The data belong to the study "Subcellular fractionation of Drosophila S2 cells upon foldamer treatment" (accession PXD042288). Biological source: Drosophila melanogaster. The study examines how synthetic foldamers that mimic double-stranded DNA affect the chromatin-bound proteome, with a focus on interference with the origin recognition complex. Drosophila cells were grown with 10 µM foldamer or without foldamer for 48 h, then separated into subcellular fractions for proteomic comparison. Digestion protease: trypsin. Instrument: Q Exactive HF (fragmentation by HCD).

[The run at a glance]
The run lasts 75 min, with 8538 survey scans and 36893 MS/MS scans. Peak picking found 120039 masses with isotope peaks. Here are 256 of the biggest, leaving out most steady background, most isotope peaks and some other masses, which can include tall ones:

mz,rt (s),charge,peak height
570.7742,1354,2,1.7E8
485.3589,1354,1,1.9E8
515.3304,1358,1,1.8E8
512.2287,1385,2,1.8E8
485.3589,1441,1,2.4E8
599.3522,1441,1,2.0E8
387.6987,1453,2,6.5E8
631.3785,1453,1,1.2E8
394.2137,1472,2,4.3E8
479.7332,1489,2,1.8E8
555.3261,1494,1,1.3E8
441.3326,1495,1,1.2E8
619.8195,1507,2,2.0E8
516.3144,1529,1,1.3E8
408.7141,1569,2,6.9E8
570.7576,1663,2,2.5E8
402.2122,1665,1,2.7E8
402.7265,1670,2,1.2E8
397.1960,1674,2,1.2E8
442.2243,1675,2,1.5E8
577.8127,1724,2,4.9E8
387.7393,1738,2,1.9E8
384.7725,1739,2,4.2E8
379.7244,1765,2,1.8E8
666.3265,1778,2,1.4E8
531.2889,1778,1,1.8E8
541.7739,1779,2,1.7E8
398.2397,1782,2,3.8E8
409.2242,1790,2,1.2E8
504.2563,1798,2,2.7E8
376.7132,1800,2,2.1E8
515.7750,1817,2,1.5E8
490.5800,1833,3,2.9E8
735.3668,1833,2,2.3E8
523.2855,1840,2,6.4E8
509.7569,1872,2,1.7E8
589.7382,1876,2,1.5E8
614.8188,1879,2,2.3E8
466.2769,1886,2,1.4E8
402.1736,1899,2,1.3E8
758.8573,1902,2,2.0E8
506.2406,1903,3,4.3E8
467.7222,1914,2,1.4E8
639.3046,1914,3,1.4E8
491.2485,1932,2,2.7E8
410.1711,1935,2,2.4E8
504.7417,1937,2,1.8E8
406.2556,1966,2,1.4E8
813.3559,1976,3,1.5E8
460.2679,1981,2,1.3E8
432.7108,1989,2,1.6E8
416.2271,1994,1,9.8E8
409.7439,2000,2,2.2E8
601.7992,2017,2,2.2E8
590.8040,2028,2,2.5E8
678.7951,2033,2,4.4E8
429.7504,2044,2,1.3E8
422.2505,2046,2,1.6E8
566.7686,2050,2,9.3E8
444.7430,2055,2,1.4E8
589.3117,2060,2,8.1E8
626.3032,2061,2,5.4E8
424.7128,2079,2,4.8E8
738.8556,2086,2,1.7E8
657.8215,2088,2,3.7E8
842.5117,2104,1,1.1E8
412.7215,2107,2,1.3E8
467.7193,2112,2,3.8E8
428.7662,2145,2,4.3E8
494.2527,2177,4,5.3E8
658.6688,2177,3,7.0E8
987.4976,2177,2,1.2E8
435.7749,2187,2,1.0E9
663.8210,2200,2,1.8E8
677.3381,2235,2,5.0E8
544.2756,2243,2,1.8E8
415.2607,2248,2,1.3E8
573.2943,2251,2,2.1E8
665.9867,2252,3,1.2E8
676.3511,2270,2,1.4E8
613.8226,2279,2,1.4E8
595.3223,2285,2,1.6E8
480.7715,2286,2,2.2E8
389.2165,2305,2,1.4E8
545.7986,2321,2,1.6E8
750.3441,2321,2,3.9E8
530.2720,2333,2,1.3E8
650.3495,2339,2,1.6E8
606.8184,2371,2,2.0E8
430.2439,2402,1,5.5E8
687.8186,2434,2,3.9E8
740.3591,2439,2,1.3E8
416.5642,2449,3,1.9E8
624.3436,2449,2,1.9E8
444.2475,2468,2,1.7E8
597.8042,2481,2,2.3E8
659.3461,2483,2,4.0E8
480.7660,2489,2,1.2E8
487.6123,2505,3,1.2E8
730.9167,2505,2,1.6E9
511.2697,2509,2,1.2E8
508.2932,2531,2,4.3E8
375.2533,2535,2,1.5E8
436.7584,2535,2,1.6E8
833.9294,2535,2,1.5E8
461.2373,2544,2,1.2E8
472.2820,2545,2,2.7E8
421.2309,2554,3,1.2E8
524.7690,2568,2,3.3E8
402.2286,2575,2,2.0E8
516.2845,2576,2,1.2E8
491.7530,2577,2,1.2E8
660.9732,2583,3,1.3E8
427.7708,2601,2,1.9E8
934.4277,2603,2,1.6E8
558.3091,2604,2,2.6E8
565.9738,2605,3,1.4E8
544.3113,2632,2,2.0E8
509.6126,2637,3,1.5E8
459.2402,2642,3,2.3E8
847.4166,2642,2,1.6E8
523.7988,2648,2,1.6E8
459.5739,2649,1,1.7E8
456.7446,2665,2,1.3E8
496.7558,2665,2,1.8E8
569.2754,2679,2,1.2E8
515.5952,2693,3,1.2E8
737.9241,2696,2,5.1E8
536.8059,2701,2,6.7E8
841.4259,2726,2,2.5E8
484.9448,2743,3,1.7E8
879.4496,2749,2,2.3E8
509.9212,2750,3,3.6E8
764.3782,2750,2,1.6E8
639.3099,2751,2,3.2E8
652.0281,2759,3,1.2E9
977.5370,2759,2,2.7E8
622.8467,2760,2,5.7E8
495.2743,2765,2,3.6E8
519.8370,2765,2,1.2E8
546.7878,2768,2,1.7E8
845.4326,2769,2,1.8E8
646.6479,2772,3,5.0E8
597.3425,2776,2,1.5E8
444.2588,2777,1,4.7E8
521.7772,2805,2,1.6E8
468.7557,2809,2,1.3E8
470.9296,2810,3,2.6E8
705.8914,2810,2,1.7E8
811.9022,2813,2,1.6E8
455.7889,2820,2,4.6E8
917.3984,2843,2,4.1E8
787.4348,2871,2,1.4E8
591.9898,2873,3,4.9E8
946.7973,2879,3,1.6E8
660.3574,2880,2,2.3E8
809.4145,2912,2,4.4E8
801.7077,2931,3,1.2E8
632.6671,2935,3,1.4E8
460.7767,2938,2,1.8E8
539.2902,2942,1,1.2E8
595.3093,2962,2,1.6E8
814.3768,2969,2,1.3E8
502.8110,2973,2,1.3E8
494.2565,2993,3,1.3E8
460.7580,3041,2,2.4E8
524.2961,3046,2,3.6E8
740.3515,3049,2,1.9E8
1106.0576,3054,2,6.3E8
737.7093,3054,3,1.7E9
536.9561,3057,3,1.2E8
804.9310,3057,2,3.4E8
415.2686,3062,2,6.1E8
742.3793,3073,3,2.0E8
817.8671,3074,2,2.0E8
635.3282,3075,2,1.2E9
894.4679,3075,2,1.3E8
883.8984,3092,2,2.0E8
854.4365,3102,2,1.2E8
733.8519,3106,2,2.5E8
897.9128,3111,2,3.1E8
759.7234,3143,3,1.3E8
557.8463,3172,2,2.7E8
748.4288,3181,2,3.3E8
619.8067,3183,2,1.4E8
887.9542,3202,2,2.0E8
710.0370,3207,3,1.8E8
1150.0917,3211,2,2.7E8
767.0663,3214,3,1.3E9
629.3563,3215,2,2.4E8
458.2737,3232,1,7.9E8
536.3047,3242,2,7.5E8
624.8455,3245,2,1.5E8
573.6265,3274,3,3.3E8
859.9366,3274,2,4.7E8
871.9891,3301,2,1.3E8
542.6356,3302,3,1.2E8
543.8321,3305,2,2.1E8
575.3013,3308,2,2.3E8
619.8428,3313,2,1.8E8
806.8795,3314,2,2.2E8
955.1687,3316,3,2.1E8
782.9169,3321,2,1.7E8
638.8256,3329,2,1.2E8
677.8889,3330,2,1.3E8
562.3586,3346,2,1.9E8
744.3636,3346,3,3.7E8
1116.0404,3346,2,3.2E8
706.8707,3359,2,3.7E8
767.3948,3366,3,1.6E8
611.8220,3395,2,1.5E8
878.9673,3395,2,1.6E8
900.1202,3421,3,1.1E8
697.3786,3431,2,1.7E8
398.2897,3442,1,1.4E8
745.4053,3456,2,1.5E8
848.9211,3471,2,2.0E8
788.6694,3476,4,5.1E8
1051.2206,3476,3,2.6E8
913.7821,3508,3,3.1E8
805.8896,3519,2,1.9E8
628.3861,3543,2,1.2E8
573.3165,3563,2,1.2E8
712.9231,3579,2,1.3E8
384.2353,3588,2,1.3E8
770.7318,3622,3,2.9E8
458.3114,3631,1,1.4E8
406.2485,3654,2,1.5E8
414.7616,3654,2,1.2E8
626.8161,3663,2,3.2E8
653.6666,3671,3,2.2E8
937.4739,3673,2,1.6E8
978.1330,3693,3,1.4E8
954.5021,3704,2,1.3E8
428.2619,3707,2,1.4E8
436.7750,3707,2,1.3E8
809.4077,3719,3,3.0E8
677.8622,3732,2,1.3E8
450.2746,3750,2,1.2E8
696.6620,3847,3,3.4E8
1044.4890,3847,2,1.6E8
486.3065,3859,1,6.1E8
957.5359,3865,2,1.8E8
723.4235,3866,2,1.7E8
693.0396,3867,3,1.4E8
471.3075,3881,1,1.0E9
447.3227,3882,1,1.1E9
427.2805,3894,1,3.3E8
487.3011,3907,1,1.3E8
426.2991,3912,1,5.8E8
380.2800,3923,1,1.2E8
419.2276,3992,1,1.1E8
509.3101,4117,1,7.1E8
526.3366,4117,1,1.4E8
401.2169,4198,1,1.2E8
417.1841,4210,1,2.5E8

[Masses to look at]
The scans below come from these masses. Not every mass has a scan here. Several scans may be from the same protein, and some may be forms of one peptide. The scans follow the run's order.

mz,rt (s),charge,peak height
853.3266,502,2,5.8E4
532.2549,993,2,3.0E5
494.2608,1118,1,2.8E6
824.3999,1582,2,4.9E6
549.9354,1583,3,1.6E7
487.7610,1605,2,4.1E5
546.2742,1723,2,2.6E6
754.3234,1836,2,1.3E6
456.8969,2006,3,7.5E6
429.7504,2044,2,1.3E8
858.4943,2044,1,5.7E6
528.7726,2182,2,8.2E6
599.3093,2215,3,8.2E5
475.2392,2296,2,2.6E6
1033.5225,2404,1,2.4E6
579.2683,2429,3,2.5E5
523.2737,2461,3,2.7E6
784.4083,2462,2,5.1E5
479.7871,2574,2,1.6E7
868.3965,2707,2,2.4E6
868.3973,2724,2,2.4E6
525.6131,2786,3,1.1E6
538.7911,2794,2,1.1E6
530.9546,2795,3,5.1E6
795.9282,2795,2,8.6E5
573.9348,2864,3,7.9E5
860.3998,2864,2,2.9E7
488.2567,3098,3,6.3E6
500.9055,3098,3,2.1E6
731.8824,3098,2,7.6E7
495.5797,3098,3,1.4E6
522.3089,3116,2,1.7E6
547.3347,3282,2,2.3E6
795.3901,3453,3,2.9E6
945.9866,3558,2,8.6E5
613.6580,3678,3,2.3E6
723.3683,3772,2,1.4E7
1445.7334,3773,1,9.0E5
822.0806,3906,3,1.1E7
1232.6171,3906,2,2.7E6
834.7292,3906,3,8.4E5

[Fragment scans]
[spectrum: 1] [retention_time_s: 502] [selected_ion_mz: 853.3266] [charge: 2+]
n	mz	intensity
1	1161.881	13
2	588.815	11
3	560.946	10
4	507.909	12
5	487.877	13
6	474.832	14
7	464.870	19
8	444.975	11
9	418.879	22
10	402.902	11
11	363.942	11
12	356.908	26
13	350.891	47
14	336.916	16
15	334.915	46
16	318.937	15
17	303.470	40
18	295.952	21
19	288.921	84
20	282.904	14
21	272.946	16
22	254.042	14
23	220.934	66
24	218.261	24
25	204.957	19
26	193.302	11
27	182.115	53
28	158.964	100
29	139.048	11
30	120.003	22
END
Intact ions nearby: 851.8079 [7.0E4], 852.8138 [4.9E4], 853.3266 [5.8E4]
Suggested sequence: not identified

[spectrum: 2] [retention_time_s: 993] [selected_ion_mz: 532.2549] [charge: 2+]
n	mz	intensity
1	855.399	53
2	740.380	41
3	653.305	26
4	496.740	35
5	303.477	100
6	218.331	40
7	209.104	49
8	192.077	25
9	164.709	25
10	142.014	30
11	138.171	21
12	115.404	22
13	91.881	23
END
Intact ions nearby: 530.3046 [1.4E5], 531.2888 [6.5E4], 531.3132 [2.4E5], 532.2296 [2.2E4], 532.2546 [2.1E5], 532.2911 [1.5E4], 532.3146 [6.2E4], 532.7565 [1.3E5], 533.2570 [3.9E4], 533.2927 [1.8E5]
Suggested sequence: AHDNHLNSR [0.90]
Ions assigned:
209.104  b(2)
496.740  y(8)++
740.380  y(6)
855.399  y(7)

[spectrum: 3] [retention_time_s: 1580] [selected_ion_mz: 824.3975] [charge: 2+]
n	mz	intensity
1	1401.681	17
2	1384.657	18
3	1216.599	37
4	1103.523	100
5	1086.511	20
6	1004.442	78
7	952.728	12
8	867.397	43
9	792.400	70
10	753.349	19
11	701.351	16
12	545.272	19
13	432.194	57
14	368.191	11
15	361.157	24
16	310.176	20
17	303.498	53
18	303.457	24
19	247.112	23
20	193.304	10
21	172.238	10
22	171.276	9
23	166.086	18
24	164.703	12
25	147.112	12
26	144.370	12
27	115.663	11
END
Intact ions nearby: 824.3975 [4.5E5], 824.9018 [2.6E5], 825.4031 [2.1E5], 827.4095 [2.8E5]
Suggested sequence: VM(ox)NAIVHNNNNTYK [0.99]
Ions assigned:
147.112  y(1)
247.112  b(2)
310.176  y(2)
361.157  b(3)
368.191  b(4)-CH4SO
432.194  b(4)
545.272  b(5)
701.351  y(12)++
753.349  y(6)
792.400  prec-CH4SO++
867.397  y(7)
1004.442  y(8)
1086.511  y(9)-NH3
1103.523  y(9)
1216.599  y(10)
1384.657  y(12)-NH3
1401.681  y(12)

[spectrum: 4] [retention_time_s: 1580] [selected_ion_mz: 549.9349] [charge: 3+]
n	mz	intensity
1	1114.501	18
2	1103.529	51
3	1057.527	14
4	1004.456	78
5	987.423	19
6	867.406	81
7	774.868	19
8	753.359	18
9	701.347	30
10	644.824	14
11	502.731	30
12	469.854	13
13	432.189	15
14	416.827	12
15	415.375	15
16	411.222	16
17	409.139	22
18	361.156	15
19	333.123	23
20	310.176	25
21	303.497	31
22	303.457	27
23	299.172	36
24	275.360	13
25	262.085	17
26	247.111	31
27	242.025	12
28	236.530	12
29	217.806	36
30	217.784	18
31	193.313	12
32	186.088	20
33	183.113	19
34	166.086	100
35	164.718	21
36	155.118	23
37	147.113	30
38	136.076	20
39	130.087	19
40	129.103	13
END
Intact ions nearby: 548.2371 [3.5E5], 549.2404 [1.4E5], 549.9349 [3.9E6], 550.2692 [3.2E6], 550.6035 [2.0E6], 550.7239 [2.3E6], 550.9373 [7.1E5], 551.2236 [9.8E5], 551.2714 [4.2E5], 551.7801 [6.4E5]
Same neutral mass as scan 3, in a different charge state and at about the same time. Shared peaks include scan 3's b(4), y(1), y(2), y(6), y(7), y(8), y(9) and y(12)++.
Suggested sequence: VM(ox)NAIVHNNNNTYK [0.99]
Ions assigned:
129.103  y(1)-H2O
130.087  y(1)-NH3
136.076  immonium Y
147.113  y(1)
183.113  b(2)-CH4SO
186.088  int NA
247.111  b(2)
262.085  int M(ox)N
299.172  int NAI
310.176  y(2)
333.123  int M(ox)NA
361.156  b(3)
411.222  y(3)
432.189  b(4)
502.731  y(8)++
701.347  y(12)++
753.359  y(6)
774.868  y(13)++
867.406  y(7)
987.423  y(8)-NH3
1004.456  y(8)
1103.529  y(9)

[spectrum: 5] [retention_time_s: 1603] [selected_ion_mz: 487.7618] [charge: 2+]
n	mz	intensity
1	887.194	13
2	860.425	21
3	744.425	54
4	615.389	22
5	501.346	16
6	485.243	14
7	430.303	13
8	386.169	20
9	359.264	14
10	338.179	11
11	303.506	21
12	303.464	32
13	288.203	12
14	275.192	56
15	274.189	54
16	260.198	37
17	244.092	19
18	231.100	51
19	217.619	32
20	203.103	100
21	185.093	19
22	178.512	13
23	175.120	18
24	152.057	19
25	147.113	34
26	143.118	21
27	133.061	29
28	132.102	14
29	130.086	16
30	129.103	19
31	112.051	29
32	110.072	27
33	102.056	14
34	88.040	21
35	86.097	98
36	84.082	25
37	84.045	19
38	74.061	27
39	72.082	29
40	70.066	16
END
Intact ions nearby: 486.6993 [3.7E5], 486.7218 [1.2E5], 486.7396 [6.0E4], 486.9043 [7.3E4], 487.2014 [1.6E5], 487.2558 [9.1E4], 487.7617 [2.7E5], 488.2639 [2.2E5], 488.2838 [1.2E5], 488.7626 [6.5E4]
Suggested sequence: TEENAAVIK [0.99]
Ions assigned:
72.082  immonium V
74.061  a(1)
84.045  immonium E-H2O
84.082  immonium K-NH3
86.097  immonium L/I
102.056  immonium E
129.103  y(1)-H2O
130.086  y(1)-NH3
147.113  y(1)
203.103  a(2)
231.100  b(2)
244.092  int EN
260.198  y(2)
359.264  y(3)
386.169  int ENAA
430.303  y(4)
501.346  y(5)
615.389  y(6)
744.425  y(7)

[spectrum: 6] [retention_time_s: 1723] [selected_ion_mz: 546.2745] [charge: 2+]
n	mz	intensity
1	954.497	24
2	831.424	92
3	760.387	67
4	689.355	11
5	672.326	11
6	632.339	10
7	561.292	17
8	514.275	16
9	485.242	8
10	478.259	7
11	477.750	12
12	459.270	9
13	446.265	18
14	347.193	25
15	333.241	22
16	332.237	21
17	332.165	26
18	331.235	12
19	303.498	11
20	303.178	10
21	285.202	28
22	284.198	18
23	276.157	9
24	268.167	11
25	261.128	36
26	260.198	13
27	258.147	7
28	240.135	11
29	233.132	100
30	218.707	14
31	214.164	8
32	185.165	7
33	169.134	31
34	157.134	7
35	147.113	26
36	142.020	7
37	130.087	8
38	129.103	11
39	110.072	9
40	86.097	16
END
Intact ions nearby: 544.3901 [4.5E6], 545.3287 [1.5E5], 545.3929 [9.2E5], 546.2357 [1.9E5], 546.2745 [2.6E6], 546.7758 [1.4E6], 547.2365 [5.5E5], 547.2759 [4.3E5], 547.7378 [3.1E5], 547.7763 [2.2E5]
Suggested sequence: no reliable match

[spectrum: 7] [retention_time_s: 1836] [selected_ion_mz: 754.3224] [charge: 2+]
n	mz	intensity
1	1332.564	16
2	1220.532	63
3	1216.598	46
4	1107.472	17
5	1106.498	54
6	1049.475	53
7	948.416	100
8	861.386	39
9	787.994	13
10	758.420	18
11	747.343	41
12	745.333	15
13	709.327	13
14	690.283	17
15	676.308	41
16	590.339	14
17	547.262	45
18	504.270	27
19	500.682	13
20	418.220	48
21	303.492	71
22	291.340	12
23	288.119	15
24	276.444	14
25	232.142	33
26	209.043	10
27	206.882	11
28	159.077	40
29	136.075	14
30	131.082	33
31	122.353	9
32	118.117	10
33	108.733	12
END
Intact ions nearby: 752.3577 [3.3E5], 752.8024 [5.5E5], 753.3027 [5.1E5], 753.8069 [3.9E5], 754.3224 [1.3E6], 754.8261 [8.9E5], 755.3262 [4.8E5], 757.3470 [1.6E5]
Suggested sequence: SAENGTSNAEEWGR [0.99]
Ions assigned:
131.082  a(2)
159.077  b(2)
232.142  y(2)
288.119  b(3)
418.220  y(3)
547.262  y(4)
676.308  y(5)
747.343  y(6)
861.386  y(7)
948.416  y(8)
1049.475  y(9)
1106.498  y(10)
1220.532  y(11)
1332.564  y(12)-NH3

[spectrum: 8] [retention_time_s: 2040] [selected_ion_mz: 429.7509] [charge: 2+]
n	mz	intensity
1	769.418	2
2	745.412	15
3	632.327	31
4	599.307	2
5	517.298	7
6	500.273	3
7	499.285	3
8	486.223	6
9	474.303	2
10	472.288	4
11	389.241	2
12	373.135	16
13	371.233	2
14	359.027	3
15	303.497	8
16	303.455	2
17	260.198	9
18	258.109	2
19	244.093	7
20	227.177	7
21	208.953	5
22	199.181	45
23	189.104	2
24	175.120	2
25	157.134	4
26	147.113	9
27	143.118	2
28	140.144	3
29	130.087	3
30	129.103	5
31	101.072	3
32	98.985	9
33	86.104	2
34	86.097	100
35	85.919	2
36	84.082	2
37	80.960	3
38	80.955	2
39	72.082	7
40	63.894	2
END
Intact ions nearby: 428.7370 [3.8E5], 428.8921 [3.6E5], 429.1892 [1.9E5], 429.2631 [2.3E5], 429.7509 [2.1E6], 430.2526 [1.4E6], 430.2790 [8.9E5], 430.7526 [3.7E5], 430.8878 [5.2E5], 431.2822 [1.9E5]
Suggested sequence: LLDQEIK [0.99]
Ions assigned:
84.082  immonium K-NH3
86.097  immonium L/I
101.072  immonium Q
129.103  y(1)-H2O
130.087  y(1)-NH3
147.113  y(1)
199.181  a(2)
227.177  b(2)
244.093  int DQ
258.109  int QE
260.198  y(2)
371.233  y(3)-H2O
373.135  int DQE
389.241  y(3)
486.223  int LDQE
499.285  y(4)-H2O
500.273  y(4)-NH3
517.298  y(4)
599.307  b(5)
632.327  y(5)
745.412  y(6)

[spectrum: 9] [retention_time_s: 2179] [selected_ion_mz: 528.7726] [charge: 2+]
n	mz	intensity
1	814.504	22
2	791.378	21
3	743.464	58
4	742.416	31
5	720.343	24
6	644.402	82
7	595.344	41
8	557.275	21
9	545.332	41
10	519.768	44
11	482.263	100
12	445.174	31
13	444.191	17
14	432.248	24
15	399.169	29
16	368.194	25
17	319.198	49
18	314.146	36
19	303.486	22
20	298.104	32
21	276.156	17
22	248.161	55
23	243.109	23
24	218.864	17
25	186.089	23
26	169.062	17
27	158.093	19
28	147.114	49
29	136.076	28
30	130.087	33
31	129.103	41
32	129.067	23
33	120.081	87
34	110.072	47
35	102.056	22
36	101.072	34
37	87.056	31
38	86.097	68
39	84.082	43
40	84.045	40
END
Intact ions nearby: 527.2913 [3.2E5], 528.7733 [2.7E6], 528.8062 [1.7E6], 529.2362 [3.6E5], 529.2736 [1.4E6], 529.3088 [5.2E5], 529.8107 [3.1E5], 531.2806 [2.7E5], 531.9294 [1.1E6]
Suggested sequence: QGEFIYATK [0.99]
Ions assigned:
84.045  immonium E-H2O
84.082  immonium K-NH3
86.097  immonium L/I
101.072  a(1)
102.056  immonium E
120.081  immonium F
129.103  y(1)-H2O
130.087  y(1)-NH3
136.076  immonium Y
147.114  y(1)
158.093  a(2)
169.062  b(2)-NH3
186.089  b(2)
248.161  y(2)
298.104  b(3)-NH3
319.198  y(3)
444.191  b(4)-H2O
445.174  b(4)-NH3
482.263  y(4)
519.768  prec-H2O++
557.275  b(5)-H2O
595.344  y(5)
720.343  b(6)-H2O
742.416  y(6)
791.378  b(7)-H2O

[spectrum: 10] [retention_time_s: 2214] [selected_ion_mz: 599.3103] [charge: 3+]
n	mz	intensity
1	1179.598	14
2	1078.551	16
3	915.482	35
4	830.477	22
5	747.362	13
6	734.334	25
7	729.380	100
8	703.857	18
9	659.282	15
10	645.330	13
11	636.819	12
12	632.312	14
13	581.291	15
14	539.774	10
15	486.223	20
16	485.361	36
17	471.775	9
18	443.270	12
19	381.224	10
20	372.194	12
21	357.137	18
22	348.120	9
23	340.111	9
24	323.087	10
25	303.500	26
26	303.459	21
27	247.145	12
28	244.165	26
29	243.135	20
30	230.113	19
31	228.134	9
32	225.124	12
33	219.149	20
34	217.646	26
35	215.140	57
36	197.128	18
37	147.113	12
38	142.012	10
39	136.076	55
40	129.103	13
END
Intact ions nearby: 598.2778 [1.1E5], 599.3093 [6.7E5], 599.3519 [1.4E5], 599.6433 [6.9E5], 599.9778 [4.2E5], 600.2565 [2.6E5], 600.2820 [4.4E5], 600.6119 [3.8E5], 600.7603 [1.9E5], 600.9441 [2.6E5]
Suggested sequence: ELFVQTYSVPNHHPK [0.99]
Ions assigned:
129.103  y(1)-H2O
136.076  immonium Y
147.113  y(1)
197.128  int VP
215.140  a(2)
219.149  int FV-CO
225.124  b(2)-H2O
228.134  int VQ
230.113  int QT
243.135  b(2)
244.165  y(2)
247.145  int FV
372.194  b(3)-H2O
381.224  y(3)
486.223  int PNHH
539.774  y(9)++
581.291  y(10)-H2O++
645.330  y(11)-H2O++
703.857  y(12)++
729.380  y(6)
915.482  y(8)
1078.551  y(9)
1179.598  y(10)

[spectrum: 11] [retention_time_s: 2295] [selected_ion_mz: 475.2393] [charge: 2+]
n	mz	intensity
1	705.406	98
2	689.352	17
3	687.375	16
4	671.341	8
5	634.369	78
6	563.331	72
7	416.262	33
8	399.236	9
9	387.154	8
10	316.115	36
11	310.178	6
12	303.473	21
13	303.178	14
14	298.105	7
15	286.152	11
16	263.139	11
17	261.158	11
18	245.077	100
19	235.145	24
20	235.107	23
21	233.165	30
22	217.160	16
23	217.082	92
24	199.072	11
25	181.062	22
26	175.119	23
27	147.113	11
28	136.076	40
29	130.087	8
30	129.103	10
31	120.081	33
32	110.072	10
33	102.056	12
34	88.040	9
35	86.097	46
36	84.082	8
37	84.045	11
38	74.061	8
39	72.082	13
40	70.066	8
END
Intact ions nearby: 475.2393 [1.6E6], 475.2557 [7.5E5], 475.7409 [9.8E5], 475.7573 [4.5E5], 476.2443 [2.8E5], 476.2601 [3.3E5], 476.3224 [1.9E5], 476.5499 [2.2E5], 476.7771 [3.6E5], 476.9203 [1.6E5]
Suggested sequence: DEAAFLQR [0.99]
Ions assigned:
84.045  immonium E-H2O
86.097  immonium L/I
88.040  a(1)
102.056  immonium E
120.081  immonium F
175.119  y(1)
217.082  a(2)
233.165  int FL-CO
245.077  b(2)
261.158  int FL
286.152  y(2)-NH3
298.105  b(3)-H2O
303.178  y(2)
316.115  b(3)
387.154  b(4)
399.236  y(3)-NH3
416.262  y(3)
563.331  y(4)
634.369  y(5)
705.406  y(6)

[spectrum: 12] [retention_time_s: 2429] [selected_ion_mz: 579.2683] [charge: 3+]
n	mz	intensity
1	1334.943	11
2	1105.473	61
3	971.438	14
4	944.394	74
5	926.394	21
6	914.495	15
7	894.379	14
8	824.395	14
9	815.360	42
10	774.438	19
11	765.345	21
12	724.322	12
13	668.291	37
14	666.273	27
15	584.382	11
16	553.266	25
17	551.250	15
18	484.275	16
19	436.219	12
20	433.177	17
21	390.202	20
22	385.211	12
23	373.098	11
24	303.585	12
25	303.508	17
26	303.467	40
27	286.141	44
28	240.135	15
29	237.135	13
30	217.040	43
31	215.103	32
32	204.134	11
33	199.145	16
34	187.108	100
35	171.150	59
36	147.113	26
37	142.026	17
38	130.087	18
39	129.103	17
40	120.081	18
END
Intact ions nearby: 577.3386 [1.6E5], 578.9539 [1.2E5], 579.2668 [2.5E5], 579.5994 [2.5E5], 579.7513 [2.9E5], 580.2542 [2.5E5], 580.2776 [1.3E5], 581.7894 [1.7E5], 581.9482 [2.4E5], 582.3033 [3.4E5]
Suggested sequence: VVDGLM(ox)PNEVDDSW(ox)K [0.75] or none of these [0.25]
Ions assigned:
129.103  y(1)-H2O
130.087  y(1)-NH3
147.113  y(1)
171.150  a(2)
199.145  b(2)
286.141  int DGL
385.211  int VDGL
433.177  int DGLM(ox)
436.219  y(3)
484.275  b(5)
551.250  y(4)
666.273  y(5)
765.345  y(6)
824.395  b(8)-H2O
894.379  y(7)
971.438  b(9)
1105.473  y(9)

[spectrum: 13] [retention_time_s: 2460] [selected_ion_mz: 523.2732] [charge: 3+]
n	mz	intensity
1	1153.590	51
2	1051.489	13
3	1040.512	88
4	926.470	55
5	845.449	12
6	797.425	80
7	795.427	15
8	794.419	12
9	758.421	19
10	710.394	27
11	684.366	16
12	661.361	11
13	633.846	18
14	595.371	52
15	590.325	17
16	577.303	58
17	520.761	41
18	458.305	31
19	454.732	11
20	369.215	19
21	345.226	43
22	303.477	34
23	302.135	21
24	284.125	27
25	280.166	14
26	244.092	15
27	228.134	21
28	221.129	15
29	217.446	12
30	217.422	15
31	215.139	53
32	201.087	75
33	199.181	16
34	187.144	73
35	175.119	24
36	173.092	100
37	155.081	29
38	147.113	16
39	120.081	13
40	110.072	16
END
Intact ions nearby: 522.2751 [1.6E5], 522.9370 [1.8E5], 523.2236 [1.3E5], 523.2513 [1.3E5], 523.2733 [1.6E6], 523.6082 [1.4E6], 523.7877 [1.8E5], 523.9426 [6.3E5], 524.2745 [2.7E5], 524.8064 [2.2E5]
Suggested sequence: AETLLNESDHIAVR [0.99]
Ions assigned:
110.072  immonium H
173.092  a(2)
175.119  y(1)
187.144  int TL-CO
201.087  b(2)
215.139  int TL
228.134  int LN
244.092  int NE
284.125  b(3)-H2O
302.135  b(3)
345.226  y(3)
454.732  y(8)-H2O++
458.305  y(4)
520.761  y(9)++
577.303  y(10)++
595.371  y(5)
633.846  y(11)++
684.366  y(12)++
710.394  y(6)
797.425  y(7)
926.470  y(8)
1040.512  y(9)
1153.590  y(10)

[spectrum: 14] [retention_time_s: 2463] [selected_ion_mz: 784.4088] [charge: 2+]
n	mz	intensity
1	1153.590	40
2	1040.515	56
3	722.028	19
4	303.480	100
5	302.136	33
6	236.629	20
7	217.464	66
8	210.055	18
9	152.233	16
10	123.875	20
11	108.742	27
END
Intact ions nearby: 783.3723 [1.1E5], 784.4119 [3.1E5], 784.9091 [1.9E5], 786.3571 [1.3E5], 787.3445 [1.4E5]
Same neutral mass as scan 13, at another charge and at about the same time. The peaks in common include that scan's b(3), y(9) and y(10).
Suggested sequence: AETLLNESDHIAVR [0.60] or none of these [0.40]
Ions assigned:
302.136  b(3)
1040.515  y(9)
1153.590  y(10)

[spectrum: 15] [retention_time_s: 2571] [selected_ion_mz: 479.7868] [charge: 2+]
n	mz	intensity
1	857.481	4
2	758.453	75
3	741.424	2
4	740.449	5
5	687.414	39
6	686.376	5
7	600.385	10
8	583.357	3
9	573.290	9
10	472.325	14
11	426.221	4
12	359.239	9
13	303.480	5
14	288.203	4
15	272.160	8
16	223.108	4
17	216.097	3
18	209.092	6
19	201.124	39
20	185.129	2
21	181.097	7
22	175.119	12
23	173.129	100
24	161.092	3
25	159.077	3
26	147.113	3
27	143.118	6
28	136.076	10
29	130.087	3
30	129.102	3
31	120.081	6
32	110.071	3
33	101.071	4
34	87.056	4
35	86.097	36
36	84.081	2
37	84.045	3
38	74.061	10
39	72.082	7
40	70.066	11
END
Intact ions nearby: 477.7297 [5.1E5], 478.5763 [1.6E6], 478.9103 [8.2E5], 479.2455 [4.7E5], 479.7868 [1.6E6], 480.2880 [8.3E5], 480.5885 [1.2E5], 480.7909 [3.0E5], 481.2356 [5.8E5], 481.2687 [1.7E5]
Suggested sequence: SLASQLALR [0.99]
Ions assigned:
84.045  immonium Q-NH3
86.097  immonium L/I
101.071  immonium Q
159.077  int AS
173.129  a(2)
175.119  y(1)
185.129  int LA
201.124  b(2)
216.097  int SQ
272.160  b(3)
288.203  y(2)
359.239  y(3)
472.325  y(4)
583.357  y(5)-NH3
600.385  y(5)
687.414  y(6)
741.424  y(7)-NH3
758.453  y(7)

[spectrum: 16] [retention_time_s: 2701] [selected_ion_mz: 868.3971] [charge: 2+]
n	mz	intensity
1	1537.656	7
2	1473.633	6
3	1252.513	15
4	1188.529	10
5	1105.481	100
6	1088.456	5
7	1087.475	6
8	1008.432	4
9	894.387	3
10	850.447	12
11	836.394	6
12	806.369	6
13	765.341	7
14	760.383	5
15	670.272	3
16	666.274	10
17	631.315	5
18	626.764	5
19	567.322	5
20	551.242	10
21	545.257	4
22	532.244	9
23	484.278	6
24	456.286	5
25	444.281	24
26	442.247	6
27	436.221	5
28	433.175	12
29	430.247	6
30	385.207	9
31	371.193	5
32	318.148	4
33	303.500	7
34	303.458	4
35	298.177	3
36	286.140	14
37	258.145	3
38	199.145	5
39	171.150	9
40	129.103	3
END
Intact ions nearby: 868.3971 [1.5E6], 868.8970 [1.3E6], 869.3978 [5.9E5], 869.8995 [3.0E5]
Suggested sequence: VVDGLM(ox)PNEVDDSW(ox)K [0.75] or none of these [0.25]
Ions assigned:
129.103  y(1)-H2O
171.150  a(2)
199.145  b(2)
286.140  int DGL
318.148  int GLM(ox)
371.193  b(4)
385.207  int VDGL
433.175  int DGLM(ox)
436.221  y(3)
456.286  a(5)
484.278  b(5)
551.242  y(4)
626.764  y(10)++
631.315  b(6)
666.274  y(5)
670.272  int PNEVDD
765.341  y(6)
836.394  prec-CH4SO++
894.387  y(7)
1008.432  y(8)
1087.475  y(9)-H2O
1088.456  y(9)-NH3
1105.481  y(9)
1252.513  y(10)
1537.656  y(13)

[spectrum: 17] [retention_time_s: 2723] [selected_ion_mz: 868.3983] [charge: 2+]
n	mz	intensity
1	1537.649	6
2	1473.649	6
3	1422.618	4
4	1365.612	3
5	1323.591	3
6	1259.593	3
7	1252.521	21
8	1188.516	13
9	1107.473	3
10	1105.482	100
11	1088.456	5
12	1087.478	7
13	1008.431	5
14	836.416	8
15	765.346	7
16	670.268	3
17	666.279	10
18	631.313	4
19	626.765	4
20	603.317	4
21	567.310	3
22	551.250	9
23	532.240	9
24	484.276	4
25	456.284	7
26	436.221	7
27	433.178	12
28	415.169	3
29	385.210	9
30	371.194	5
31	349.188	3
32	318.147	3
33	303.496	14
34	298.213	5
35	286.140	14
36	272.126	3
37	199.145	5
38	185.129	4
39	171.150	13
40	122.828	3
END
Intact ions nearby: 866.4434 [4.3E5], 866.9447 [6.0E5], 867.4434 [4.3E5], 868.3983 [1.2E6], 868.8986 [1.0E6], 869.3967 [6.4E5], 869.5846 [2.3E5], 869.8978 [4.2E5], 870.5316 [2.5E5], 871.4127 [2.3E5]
Suggested sequence: VVDGLM(ox)PNEVDDSW(ox)K [0.75] or none of these [0.25]
Ions assigned:
171.150  a(2)
199.145  b(2)
272.126  int VDG
286.140  int DGL
318.147  int GLM(ox)
349.188  y(2)
371.194  b(4)
385.210  int VDGL
433.178  int DGLM(ox)
436.221  y(3)
456.284  a(5)
484.276  b(5)
551.250  y(4)
603.317  a(6)
626.765  y(10)++
631.313  b(6)
666.279  y(5)
670.268  int PNEVDD
765.346  y(6)
1008.431  y(8)
1087.478  y(9)-H2O
1088.456  y(9)-NH3
1105.482  y(9)
1188.516  y(10)-CH4SO
1252.521  y(10)
1365.612  y(11)
1422.618  y(12)
1473.649  y(13)-CH4SO
1537.649  y(13)

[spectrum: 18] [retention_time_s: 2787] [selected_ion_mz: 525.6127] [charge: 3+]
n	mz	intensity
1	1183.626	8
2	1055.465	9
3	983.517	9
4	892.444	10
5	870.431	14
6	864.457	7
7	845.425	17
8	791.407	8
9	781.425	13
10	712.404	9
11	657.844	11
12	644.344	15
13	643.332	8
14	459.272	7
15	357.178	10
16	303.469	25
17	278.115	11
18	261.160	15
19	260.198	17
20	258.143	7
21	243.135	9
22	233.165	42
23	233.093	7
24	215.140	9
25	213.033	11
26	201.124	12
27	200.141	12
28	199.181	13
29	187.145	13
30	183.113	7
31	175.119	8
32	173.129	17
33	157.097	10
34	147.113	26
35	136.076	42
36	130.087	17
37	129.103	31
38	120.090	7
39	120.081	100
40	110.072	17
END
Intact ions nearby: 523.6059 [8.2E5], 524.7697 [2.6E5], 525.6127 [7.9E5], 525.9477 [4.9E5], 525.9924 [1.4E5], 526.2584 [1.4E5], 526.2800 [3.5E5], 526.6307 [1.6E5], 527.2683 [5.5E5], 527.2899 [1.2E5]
Suggested sequence: FLIENIHTM(ox)AELK [0.90]
Ions assigned:
110.072  immonium H
120.081  immonium F
129.103  y(1)-H2O
130.087  y(1)-NH3
147.113  y(1)
215.140  int IE-CO
233.165  a(2)
243.135  int IE
260.198  y(2)
261.160  b(2)
357.178  int IEN
657.844  y(11)++
712.404  b(6)-H2O
781.425  y(7)-CH4SO
845.425  y(7)

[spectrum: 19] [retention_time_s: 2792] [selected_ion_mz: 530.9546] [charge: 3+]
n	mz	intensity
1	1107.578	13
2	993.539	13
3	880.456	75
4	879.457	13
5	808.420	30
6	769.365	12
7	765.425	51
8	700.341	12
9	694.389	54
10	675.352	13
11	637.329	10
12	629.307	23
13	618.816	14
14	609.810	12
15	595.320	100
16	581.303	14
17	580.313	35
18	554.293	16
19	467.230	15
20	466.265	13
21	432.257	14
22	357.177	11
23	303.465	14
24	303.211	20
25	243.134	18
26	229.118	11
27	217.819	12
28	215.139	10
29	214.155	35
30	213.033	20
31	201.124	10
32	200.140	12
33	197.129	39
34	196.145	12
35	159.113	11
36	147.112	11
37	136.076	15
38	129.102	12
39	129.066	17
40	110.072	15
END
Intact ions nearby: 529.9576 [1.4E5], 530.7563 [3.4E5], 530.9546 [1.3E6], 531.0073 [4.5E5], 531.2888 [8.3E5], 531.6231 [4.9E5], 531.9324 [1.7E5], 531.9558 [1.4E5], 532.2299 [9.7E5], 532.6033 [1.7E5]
Suggested sequence: QILENLDAVYERK [0.99]
Ions assigned:
129.102  y(1)-H2O
136.076  immonium Y
147.112  y(1)
201.124  int LD-CO
214.155  a(2)
215.139  int LE-CO
229.118  int LD
243.134  int LE
303.211  y(2)
357.177  int LEN
432.257  y(3)
466.265  b(4)-H2O
554.293  y(9)++
580.313  b(5)-H2O
595.320  y(4)
609.810  y(10)-H2O++
618.816  y(10)++
675.352  y(11)++
694.389  y(5)
765.425  y(6)
808.420  b(7)-H2O
879.457  b(8)-H2O
880.456  y(7)
993.539  y(8)
1107.578  y(9)

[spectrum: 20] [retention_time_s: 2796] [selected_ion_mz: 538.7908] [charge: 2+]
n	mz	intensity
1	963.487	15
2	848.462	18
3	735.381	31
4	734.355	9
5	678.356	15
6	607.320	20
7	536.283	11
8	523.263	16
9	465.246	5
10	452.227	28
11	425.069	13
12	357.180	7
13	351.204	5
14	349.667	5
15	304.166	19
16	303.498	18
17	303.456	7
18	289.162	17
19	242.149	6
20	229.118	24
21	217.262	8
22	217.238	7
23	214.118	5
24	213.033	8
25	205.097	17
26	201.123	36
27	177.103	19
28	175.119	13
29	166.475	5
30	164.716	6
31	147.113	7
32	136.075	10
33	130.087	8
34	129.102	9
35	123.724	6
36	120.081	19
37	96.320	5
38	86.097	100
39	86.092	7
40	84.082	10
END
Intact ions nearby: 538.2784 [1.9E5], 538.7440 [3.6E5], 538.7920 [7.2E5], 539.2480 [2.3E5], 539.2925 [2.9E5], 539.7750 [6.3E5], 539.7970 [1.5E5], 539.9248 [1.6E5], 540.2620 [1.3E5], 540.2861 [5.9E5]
Suggested sequence: IDLGAAANFGK [0.90]
Ions assigned:
84.082  immonium K-NH3
86.097  immonium L/I
120.081  immonium F
129.102  y(1)-H2O
130.087  y(1)-NH3
147.113  y(1)
177.103  int FG-CO
201.123  a(2)
205.097  int FG
214.118  int AAA
229.118  b(2)
242.149  int LGA
304.166  y(6)++
351.204  y(3)
357.180  int DLGA
465.246  y(4)
536.283  y(5)
607.320  y(6)
678.356  y(7)
735.381  y(8)
848.462  y(9)
963.487  y(10)

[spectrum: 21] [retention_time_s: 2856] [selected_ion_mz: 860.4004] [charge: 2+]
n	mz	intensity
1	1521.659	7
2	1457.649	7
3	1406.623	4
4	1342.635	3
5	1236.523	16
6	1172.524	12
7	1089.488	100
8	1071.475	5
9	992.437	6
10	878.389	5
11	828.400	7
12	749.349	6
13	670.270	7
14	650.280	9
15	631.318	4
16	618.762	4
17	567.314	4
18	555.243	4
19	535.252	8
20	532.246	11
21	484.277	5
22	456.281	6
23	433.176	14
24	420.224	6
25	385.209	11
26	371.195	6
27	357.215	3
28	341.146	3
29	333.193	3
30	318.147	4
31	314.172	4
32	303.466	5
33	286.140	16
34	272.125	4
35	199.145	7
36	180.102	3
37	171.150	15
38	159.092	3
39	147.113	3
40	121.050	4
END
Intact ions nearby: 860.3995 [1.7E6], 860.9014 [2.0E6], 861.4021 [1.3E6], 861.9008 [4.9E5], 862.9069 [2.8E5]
Suggested sequence: VVDGLM(ox)PNEVDDSWK [0.99]
Ions assigned:
147.113  y(1)
159.092  immonium W
171.150  a(2)
199.145  b(2)
272.125  int VDG
286.140  int DGL
314.172  b(3)
318.147  int GLM(ox)
333.193  y(2)
341.146  int PNE
371.195  b(4)
385.209  int VDGL
420.224  y(3)
433.176  int DGLM(ox)
456.281  a(5)
484.277  b(5)
535.252  y(4)
555.243  int PNEVD
567.314  b(6)-CH4SO
618.762  y(10)++
631.318  b(6)
650.280  y(5)
670.270  int PNEVDD
749.349  y(6)
828.400  prec-CH4SO++
878.389  y(7)
992.437  y(8)
1071.475  y(9)-H2O
1089.488  y(9)
1172.524  y(10)-CH4SO
1236.523  y(10)
1342.635  y(12)-CH4SO
1406.623  y(12)
1457.649  y(13)-CH4SO
1521.659  y(13)

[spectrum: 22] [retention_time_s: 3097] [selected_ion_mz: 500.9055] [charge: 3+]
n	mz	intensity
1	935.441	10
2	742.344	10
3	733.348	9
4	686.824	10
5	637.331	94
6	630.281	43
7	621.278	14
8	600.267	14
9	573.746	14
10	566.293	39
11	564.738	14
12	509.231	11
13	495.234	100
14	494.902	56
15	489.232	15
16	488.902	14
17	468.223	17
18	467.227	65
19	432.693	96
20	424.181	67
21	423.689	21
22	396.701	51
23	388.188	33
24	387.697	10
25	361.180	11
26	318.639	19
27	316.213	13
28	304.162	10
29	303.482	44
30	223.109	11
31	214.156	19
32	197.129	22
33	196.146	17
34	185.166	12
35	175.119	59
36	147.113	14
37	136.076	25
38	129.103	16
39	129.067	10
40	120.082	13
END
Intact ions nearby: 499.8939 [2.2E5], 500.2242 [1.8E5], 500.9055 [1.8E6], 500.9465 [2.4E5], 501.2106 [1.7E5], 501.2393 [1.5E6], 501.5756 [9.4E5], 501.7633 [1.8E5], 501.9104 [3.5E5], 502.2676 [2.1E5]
Suggested sequence: QILENLDAVYER and a calcium ion in place of two protons (+37.947 Da), position not fixed by the fragments [0.90]
Ions assigned:
136.076  immonium Y
175.119  y(1)
214.156  a(2)
304.162  y(2)
467.227  y(3)
494.902  prec-H2O+++
495.234  prec-NH3+++
564.738  y(9)-H2O++
566.293  y(4)
573.746  y(9)++
621.278  y(10)-H2O++
630.281  y(10)++
637.331  y(5)
686.824  y(11)++

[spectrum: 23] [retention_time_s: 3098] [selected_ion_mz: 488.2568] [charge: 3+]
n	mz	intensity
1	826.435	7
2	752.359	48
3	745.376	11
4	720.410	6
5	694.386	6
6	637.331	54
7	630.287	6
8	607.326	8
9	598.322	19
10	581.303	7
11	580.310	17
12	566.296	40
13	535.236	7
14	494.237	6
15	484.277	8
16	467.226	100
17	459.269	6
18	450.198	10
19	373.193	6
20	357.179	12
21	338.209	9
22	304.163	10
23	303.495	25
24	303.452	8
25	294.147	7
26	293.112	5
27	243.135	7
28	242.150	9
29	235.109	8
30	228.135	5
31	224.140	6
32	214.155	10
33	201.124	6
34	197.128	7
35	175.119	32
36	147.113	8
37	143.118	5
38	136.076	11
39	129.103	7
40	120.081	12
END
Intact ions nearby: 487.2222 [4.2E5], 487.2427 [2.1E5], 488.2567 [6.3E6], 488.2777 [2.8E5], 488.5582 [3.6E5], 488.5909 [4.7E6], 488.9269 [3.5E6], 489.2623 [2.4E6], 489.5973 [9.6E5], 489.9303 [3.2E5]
Compared with scan 22, this peptide measures about 37.95 Da lighter. Shared peaks include scan 22's y(1), y(2), y(3), y(4) and y(5).
Suggested sequence: QILENLDAVYER [0.99]
Ions assigned:
136.076  immonium Y
175.119  y(1)
214.155  a(2)
224.140  b(2)-H2O
228.135  int NL
242.150  b(2)
243.135  int LE
293.112  int YE
304.163  y(2)
338.209  b(3)-NH3
450.198  y(3)-NH3
467.226  y(3)
484.277  b(4)
566.296  y(4)
580.310  b(5)-H2O
598.322  b(5)
637.331  y(5)
752.359  y(6)
826.435  b(7)
Probable co-eluting peptide: DLQHLLPIDSEGK, charge 3, m/z 488.93; its peaks: y(1) 147.113, b(3) 357.179, b(4) 494.237, y(5) 535.236, b(5) 607.326, b(6) 720.410, y(7) 745.376

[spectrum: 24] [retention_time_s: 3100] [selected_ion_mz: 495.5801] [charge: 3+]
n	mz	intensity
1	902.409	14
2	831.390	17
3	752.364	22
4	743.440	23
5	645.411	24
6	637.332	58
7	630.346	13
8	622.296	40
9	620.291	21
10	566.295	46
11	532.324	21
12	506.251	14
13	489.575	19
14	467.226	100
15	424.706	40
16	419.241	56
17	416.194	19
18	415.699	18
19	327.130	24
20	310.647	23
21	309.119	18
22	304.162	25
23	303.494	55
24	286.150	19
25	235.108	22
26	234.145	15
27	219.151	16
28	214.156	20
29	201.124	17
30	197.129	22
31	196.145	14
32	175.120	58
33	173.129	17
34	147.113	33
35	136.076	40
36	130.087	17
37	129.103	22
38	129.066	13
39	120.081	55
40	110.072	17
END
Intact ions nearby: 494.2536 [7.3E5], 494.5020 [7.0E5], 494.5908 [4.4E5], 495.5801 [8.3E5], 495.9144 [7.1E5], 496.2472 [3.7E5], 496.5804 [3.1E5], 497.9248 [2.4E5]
Against scan 23, the neutral mass is about 21.97 Da heavier. Recurring here: that scan's y(1), y(2), y(3), y(4), y(5) and y(6).
Suggested sequence: QILENLDAVYER + a sodium ion in place of a proton (+21.982 Da) (site open) [0.90]
Ions assigned:
136.076  immonium Y
175.120  y(1)
214.156  a(2)
286.150  y(2)-H2O
304.162  y(2)
467.226  y(3)
566.295  y(4)
622.296  y(10)++
637.332  y(5)
752.364  y(6)
831.390  b(7)-NH3

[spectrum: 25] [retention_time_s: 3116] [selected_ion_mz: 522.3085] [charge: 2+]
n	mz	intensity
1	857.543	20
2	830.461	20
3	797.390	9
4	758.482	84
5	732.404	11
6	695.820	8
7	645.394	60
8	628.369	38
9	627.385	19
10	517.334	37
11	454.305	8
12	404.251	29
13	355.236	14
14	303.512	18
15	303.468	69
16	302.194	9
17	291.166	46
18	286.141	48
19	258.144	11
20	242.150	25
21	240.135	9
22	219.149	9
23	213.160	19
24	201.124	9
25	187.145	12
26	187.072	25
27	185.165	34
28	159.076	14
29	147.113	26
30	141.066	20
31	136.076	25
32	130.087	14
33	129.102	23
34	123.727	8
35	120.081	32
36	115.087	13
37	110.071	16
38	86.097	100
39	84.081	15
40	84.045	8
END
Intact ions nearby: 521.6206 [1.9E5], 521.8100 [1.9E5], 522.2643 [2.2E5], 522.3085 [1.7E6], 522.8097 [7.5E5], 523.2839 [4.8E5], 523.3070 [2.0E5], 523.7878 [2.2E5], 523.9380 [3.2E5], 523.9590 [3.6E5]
Suggested sequence: ADVLQLIGSK [0.99]
Ions assigned:
84.045  immonium Q-NH3
84.081  immonium K-NH3
86.097  immonium L/I
129.102  y(1)-H2O
130.087  y(1)-NH3
147.113  y(1)
159.076  a(2)
185.165  int VL-CO
187.072  b(2)
213.160  int VL
242.150  int LQ
258.144  a(3)
286.141  b(3)
291.166  y(3)
355.236  int LQL
404.251  y(4)
454.305  int VLQL
517.334  y(5)
627.385  y(6)-H2O
628.369  y(6)-NH3
645.394  y(6)
758.482  y(7)
857.543  y(8)

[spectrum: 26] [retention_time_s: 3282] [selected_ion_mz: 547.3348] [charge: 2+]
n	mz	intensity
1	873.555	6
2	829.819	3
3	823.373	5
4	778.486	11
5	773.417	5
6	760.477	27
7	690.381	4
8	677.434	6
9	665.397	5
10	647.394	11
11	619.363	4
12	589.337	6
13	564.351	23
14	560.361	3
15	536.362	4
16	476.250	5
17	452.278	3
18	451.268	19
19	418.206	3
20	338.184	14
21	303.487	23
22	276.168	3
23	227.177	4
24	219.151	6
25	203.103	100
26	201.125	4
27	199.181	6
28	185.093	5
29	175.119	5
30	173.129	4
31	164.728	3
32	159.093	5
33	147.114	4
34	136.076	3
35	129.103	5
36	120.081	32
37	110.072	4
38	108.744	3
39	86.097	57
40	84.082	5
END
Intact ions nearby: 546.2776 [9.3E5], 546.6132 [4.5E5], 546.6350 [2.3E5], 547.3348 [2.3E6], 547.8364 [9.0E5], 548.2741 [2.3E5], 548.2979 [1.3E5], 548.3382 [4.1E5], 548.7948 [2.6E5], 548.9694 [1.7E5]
Suggested sequence: ISHLLITLPS [0.99]
Ions assigned:
86.097  immonium L/I
110.072  immonium H
173.129  a(2)
185.093  y(2)-H2O
199.181  int LL-CO
201.125  b(2)
203.103  y(2)
227.177  int LL
338.184  b(3)
451.268  b(4)
536.362  a(5)
564.351  b(5)
677.434  b(6)
760.477  b(7)-H2O
778.486  b(7)
873.555  b(8)-H2O

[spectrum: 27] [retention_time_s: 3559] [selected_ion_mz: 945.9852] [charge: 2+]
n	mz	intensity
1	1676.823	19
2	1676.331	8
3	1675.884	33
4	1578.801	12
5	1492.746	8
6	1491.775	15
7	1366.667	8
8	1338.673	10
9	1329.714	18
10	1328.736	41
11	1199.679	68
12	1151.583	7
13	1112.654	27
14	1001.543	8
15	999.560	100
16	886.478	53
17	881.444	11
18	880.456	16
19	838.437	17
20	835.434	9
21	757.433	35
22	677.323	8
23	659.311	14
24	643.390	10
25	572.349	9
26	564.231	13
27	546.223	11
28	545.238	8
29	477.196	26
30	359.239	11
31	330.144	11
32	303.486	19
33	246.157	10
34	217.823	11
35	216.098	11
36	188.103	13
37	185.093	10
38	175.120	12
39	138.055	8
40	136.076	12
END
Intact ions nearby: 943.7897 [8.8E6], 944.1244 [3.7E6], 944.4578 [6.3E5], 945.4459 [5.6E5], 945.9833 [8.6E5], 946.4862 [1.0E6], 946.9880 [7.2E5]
Suggested sequence: no peptide assigned

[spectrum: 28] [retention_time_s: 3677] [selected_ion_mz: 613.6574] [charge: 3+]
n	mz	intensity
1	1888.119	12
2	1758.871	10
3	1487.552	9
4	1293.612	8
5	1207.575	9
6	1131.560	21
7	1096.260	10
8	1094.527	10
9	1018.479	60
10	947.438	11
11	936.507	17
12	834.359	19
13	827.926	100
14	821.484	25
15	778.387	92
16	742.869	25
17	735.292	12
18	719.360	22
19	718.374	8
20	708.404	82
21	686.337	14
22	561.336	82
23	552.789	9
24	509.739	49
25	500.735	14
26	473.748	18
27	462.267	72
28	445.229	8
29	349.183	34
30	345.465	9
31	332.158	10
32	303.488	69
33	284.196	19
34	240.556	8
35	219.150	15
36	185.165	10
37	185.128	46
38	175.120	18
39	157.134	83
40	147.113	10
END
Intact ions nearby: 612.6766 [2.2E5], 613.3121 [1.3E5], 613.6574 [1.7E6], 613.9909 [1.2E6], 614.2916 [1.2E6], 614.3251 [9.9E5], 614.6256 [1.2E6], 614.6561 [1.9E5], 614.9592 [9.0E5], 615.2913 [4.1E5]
Suggested sequence: no peptide assigned

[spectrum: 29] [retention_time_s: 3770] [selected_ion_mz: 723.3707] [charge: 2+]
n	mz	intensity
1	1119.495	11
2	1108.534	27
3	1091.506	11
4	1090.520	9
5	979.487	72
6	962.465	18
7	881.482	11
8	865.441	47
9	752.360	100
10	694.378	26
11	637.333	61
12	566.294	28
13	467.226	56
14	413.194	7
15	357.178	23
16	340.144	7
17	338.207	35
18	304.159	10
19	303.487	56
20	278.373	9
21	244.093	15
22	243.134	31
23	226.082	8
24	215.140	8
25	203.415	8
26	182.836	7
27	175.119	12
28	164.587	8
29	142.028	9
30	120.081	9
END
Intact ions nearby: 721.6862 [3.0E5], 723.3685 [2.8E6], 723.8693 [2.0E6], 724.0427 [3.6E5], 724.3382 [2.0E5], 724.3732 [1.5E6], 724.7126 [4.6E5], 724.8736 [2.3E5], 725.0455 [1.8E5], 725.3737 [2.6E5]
Relative to scan 23, the neutral mass is about 17.02 Da lighter. Recurring here: scan 23's y(1), y(2), y(3), y(4), y(5) and y(6).
Suggested sequence: (pyro)-QILENLDAVYER [0.99]
Ions assigned:
175.119  y(1)
215.140  int LE-CO
226.082  int EN-H2O
243.134  int LE
244.093  int EN
304.159  y(2)
338.207  b(3)
357.178  int LEN
467.226  y(3)
566.294  y(4)
637.333  y(5)
694.378  b(6)
752.360  y(6)
865.441  y(7)
979.487  y(8)
1090.520  y(9)-H2O
1091.506  y(9)-NH3
1108.534  y(9)

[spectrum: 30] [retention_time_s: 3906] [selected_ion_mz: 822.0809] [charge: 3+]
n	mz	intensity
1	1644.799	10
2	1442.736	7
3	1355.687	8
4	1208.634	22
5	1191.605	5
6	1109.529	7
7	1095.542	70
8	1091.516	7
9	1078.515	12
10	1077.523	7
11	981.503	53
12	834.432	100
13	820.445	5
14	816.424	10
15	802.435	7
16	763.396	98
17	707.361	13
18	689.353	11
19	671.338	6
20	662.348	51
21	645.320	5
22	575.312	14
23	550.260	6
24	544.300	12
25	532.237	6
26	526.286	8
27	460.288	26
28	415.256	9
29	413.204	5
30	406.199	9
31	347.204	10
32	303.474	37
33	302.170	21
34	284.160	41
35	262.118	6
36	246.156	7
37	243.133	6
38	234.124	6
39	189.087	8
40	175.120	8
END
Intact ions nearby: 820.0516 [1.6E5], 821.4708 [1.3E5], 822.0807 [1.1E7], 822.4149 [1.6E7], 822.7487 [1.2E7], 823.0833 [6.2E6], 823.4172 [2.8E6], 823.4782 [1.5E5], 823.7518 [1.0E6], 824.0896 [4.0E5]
Suggested sequence: STIIEYLSDSFLNFATSDITAR [0.99]
Ions assigned:
175.120  y(1)
189.087  b(2)
234.124  int NF-CO
243.133  int IE
246.156  y(2)
262.118  int NF
284.160  b(3)-H2O
302.170  b(3)
347.204  y(3)
406.199  int IEY
415.256  b(4)
460.288  y(4)
526.286  b(5)-H2O
544.300  b(5)
575.312  y(5)
645.320  y(6)-NH3
662.348  y(6)
689.353  b(6)-H2O
707.361  b(6)
763.396  y(7)
802.435  b(7)-H2O
816.424  y(8)-H2O
820.445  b(7)
834.432  y(8)
981.503  y(9)
1077.523  y(10)-H2O
1078.515  y(10)-NH3
1091.516  b(10)-H2O
1095.542  y(10)
1109.529  b(10)
1191.605  y(11)-NH3
1208.634  y(11)
1355.687  y(12)
1442.736  y(13)
1644.799  y(15)

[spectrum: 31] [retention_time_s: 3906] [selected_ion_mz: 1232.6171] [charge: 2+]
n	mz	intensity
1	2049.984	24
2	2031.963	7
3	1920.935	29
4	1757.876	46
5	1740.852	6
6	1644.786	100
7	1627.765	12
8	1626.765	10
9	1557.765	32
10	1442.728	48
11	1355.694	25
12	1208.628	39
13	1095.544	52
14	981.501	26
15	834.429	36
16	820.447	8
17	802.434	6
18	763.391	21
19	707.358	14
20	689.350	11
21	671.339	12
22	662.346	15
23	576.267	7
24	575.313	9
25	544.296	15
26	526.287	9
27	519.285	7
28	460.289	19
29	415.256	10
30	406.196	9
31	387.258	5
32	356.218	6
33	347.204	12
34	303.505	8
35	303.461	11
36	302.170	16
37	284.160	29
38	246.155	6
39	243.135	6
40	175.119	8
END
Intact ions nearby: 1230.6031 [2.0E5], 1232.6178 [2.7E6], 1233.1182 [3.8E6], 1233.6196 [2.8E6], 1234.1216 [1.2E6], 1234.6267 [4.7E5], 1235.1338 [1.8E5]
Same neutral mass as scan 30, in a different charge state and at about the same time. The peaks in common include that scan's y(7), y(8), y(9), y(10), y(11), y(12), y(13) and y(15).
Suggested sequence: STIIEYLSDSFLNFATSDITAR [0.99]
Ions assigned:
175.119  y(1)
243.135  int IE
246.155  y(2)
284.160  b(3)-H2O
302.170  b(3)
347.204  y(3)
356.218  int IIE
387.258  a(4)
406.196  int IEY
415.256  b(4)
460.289  y(4)
519.285  int IIEY
526.287  b(5)-H2O
544.296  b(5)
575.313  y(5)
662.346  y(6)
689.350  b(6)-H2O
707.358  b(6)
763.391  y(7)
802.434  b(7)-H2O
820.447  b(7)
834.429  y(8)
981.501  y(9)
1095.544  y(10)
1208.628  y(11)
1355.694  y(12)
1442.728  y(13)
1557.765  y(14)
1626.765  y(15)-H2O
1627.765  y(15)-NH3
1644.786  y(15)
1740.852  y(16)-NH3
1757.876  y(16)
1920.935  y(17)
2031.963  y(18)-H2O
2049.984  y(18)

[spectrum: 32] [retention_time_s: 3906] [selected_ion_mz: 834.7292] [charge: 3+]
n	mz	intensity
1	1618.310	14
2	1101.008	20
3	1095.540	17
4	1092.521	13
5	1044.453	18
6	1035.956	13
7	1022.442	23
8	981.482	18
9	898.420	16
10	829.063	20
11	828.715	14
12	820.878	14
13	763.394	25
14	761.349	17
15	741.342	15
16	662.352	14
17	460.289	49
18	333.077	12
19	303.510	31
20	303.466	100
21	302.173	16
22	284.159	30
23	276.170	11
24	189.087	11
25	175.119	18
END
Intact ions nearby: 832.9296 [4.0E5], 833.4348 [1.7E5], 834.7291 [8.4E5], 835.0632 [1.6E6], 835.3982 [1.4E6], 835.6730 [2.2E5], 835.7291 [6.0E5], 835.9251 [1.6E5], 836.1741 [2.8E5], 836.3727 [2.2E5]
Suggested sequence: STIIEYLSDSFLNFATSDITAR and a calcium ion in place of two protons (+37.947 Da), position not fixed by the fragments [0.40] or none of these [0.60]
Ions assigned:
175.119  y(1)
189.087  b(2)
284.159  b(3)-H2O
302.173  b(3)
460.289  y(4)
662.352  y(6)
763.394  y(7)
828.715  prec-H2O+++
829.063  prec-NH3+++
898.420  y(16)++
1035.956  y(18)-NH3++
1044.453  y(18)++
1095.540  y(10)
1101.008  y(19)++

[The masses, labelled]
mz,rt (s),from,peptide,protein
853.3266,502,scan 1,unknown,-
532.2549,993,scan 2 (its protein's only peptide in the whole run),AHDNHLNSR,LD10434p (Q9VX08) (rests on one peptide)
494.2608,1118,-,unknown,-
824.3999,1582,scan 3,VM(ox)NAIVHNNNNTYK,GIP
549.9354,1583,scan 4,VM(ox)NAIVHNNNNTYK,GIP
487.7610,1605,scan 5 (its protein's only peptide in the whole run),TEENAAVIK,Sarm (rests on one peptide)
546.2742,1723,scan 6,unknown,-
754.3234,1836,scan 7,SAENGTSNAEEWGR,Drp1
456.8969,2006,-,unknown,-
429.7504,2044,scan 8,LLDQEIK,GIP
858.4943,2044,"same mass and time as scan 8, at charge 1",LLDQEIK,GIP
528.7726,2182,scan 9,QGEFIYATK,GIP
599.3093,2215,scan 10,ELFVQTYSVPNHHPK,CG11583
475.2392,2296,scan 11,DEAAFLQR,Drp1
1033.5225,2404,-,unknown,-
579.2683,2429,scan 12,VVDGLM(ox)PNEVDDSW(ox)K (uncertain),"GIP, if the peptide is right"
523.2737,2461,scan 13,AETLLNESDHIAVR,Drp1
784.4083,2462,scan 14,AETLLNESDHIAVR (uncertain),"Drp1, if the peptide is right"
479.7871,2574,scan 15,SLASQLALR,GIP
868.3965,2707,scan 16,VVDGLM(ox)PNEVDDSW(ox)K (uncertain),"GIP, if the peptide is right"
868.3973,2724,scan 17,VVDGLM(ox)PNEVDDSW(ox)K (uncertain),"GIP, if the peptide is right"
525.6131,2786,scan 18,FLIENIHTM(ox)AELK,CG11583
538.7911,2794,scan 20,IDLGAAANFGK,-
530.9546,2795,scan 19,QILENLDAVYERK,GIP
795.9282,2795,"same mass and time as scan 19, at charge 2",QILENLDAVYERK,GIP
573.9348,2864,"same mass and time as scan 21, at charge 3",VVDGLM(ox)PNEVDDSWK,GIP
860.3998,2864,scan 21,VVDGLM(ox)PNEVDDSWK,GIP
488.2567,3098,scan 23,QILENLDAVYER,GIP
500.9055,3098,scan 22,"QILENLDAVYER, carrying a calcium ion in place of two protons (+37.947 Da) at an undetermined site",GIP
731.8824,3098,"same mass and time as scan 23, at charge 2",QILENLDAVYER,GIP
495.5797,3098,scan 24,"QILENLDAVYER and a sodium ion in place of a proton (+21.982 Da), position not fixed by the fragments",GIP
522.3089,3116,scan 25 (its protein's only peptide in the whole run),ADVLQLIGSK,Mettl5 (rests on one peptide)
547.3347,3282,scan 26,ISHLLITLPS,GIP
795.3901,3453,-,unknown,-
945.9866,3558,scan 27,unknown,-
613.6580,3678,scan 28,unknown,-
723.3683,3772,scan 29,(pyro)-QILENLDAVYER,GIP
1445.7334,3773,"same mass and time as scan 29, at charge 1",(pyro)-QILENLDAVYER,GIP
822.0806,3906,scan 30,STIIEYLSDSFLNFATSDITAR,GIP
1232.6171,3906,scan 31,STIIEYLSDSFLNFATSDITAR,GIP
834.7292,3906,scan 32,STIIEYLSDSFLNFATSDITAR + a calcium ion in place of two protons (+37.947 Da) (site open) (only a guess),"GIP, if the peptide is right"

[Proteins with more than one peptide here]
- Scans 3, 4, 8, 9, 15, 19, 21, 22, 23, 24, 26, 29, 30 and 31: 9 peptides of Copia protein (GIP, P04146). These scans cover residues 35-49, 57-100, 141-150, 176-182, 194-207 and 323-331 of its 1409 residues. Scans 12, 16, 17 and 32 may belong here too.
- Scans 7, 11 and 13: 3 peptides of dynamin GTPase (Drp1, Q8IHG0). These scans cover residues 79-92, 263-270 and 695-708 of its 735 residues. Scan 14 may belong here too.
- Scans 10 and 18: 2 peptides of Ribosome biogenesis protein BRX1 homolog (CG11583, Q9VZE6). These scans cover residues 133-145 and 175-189 of its 359 residues.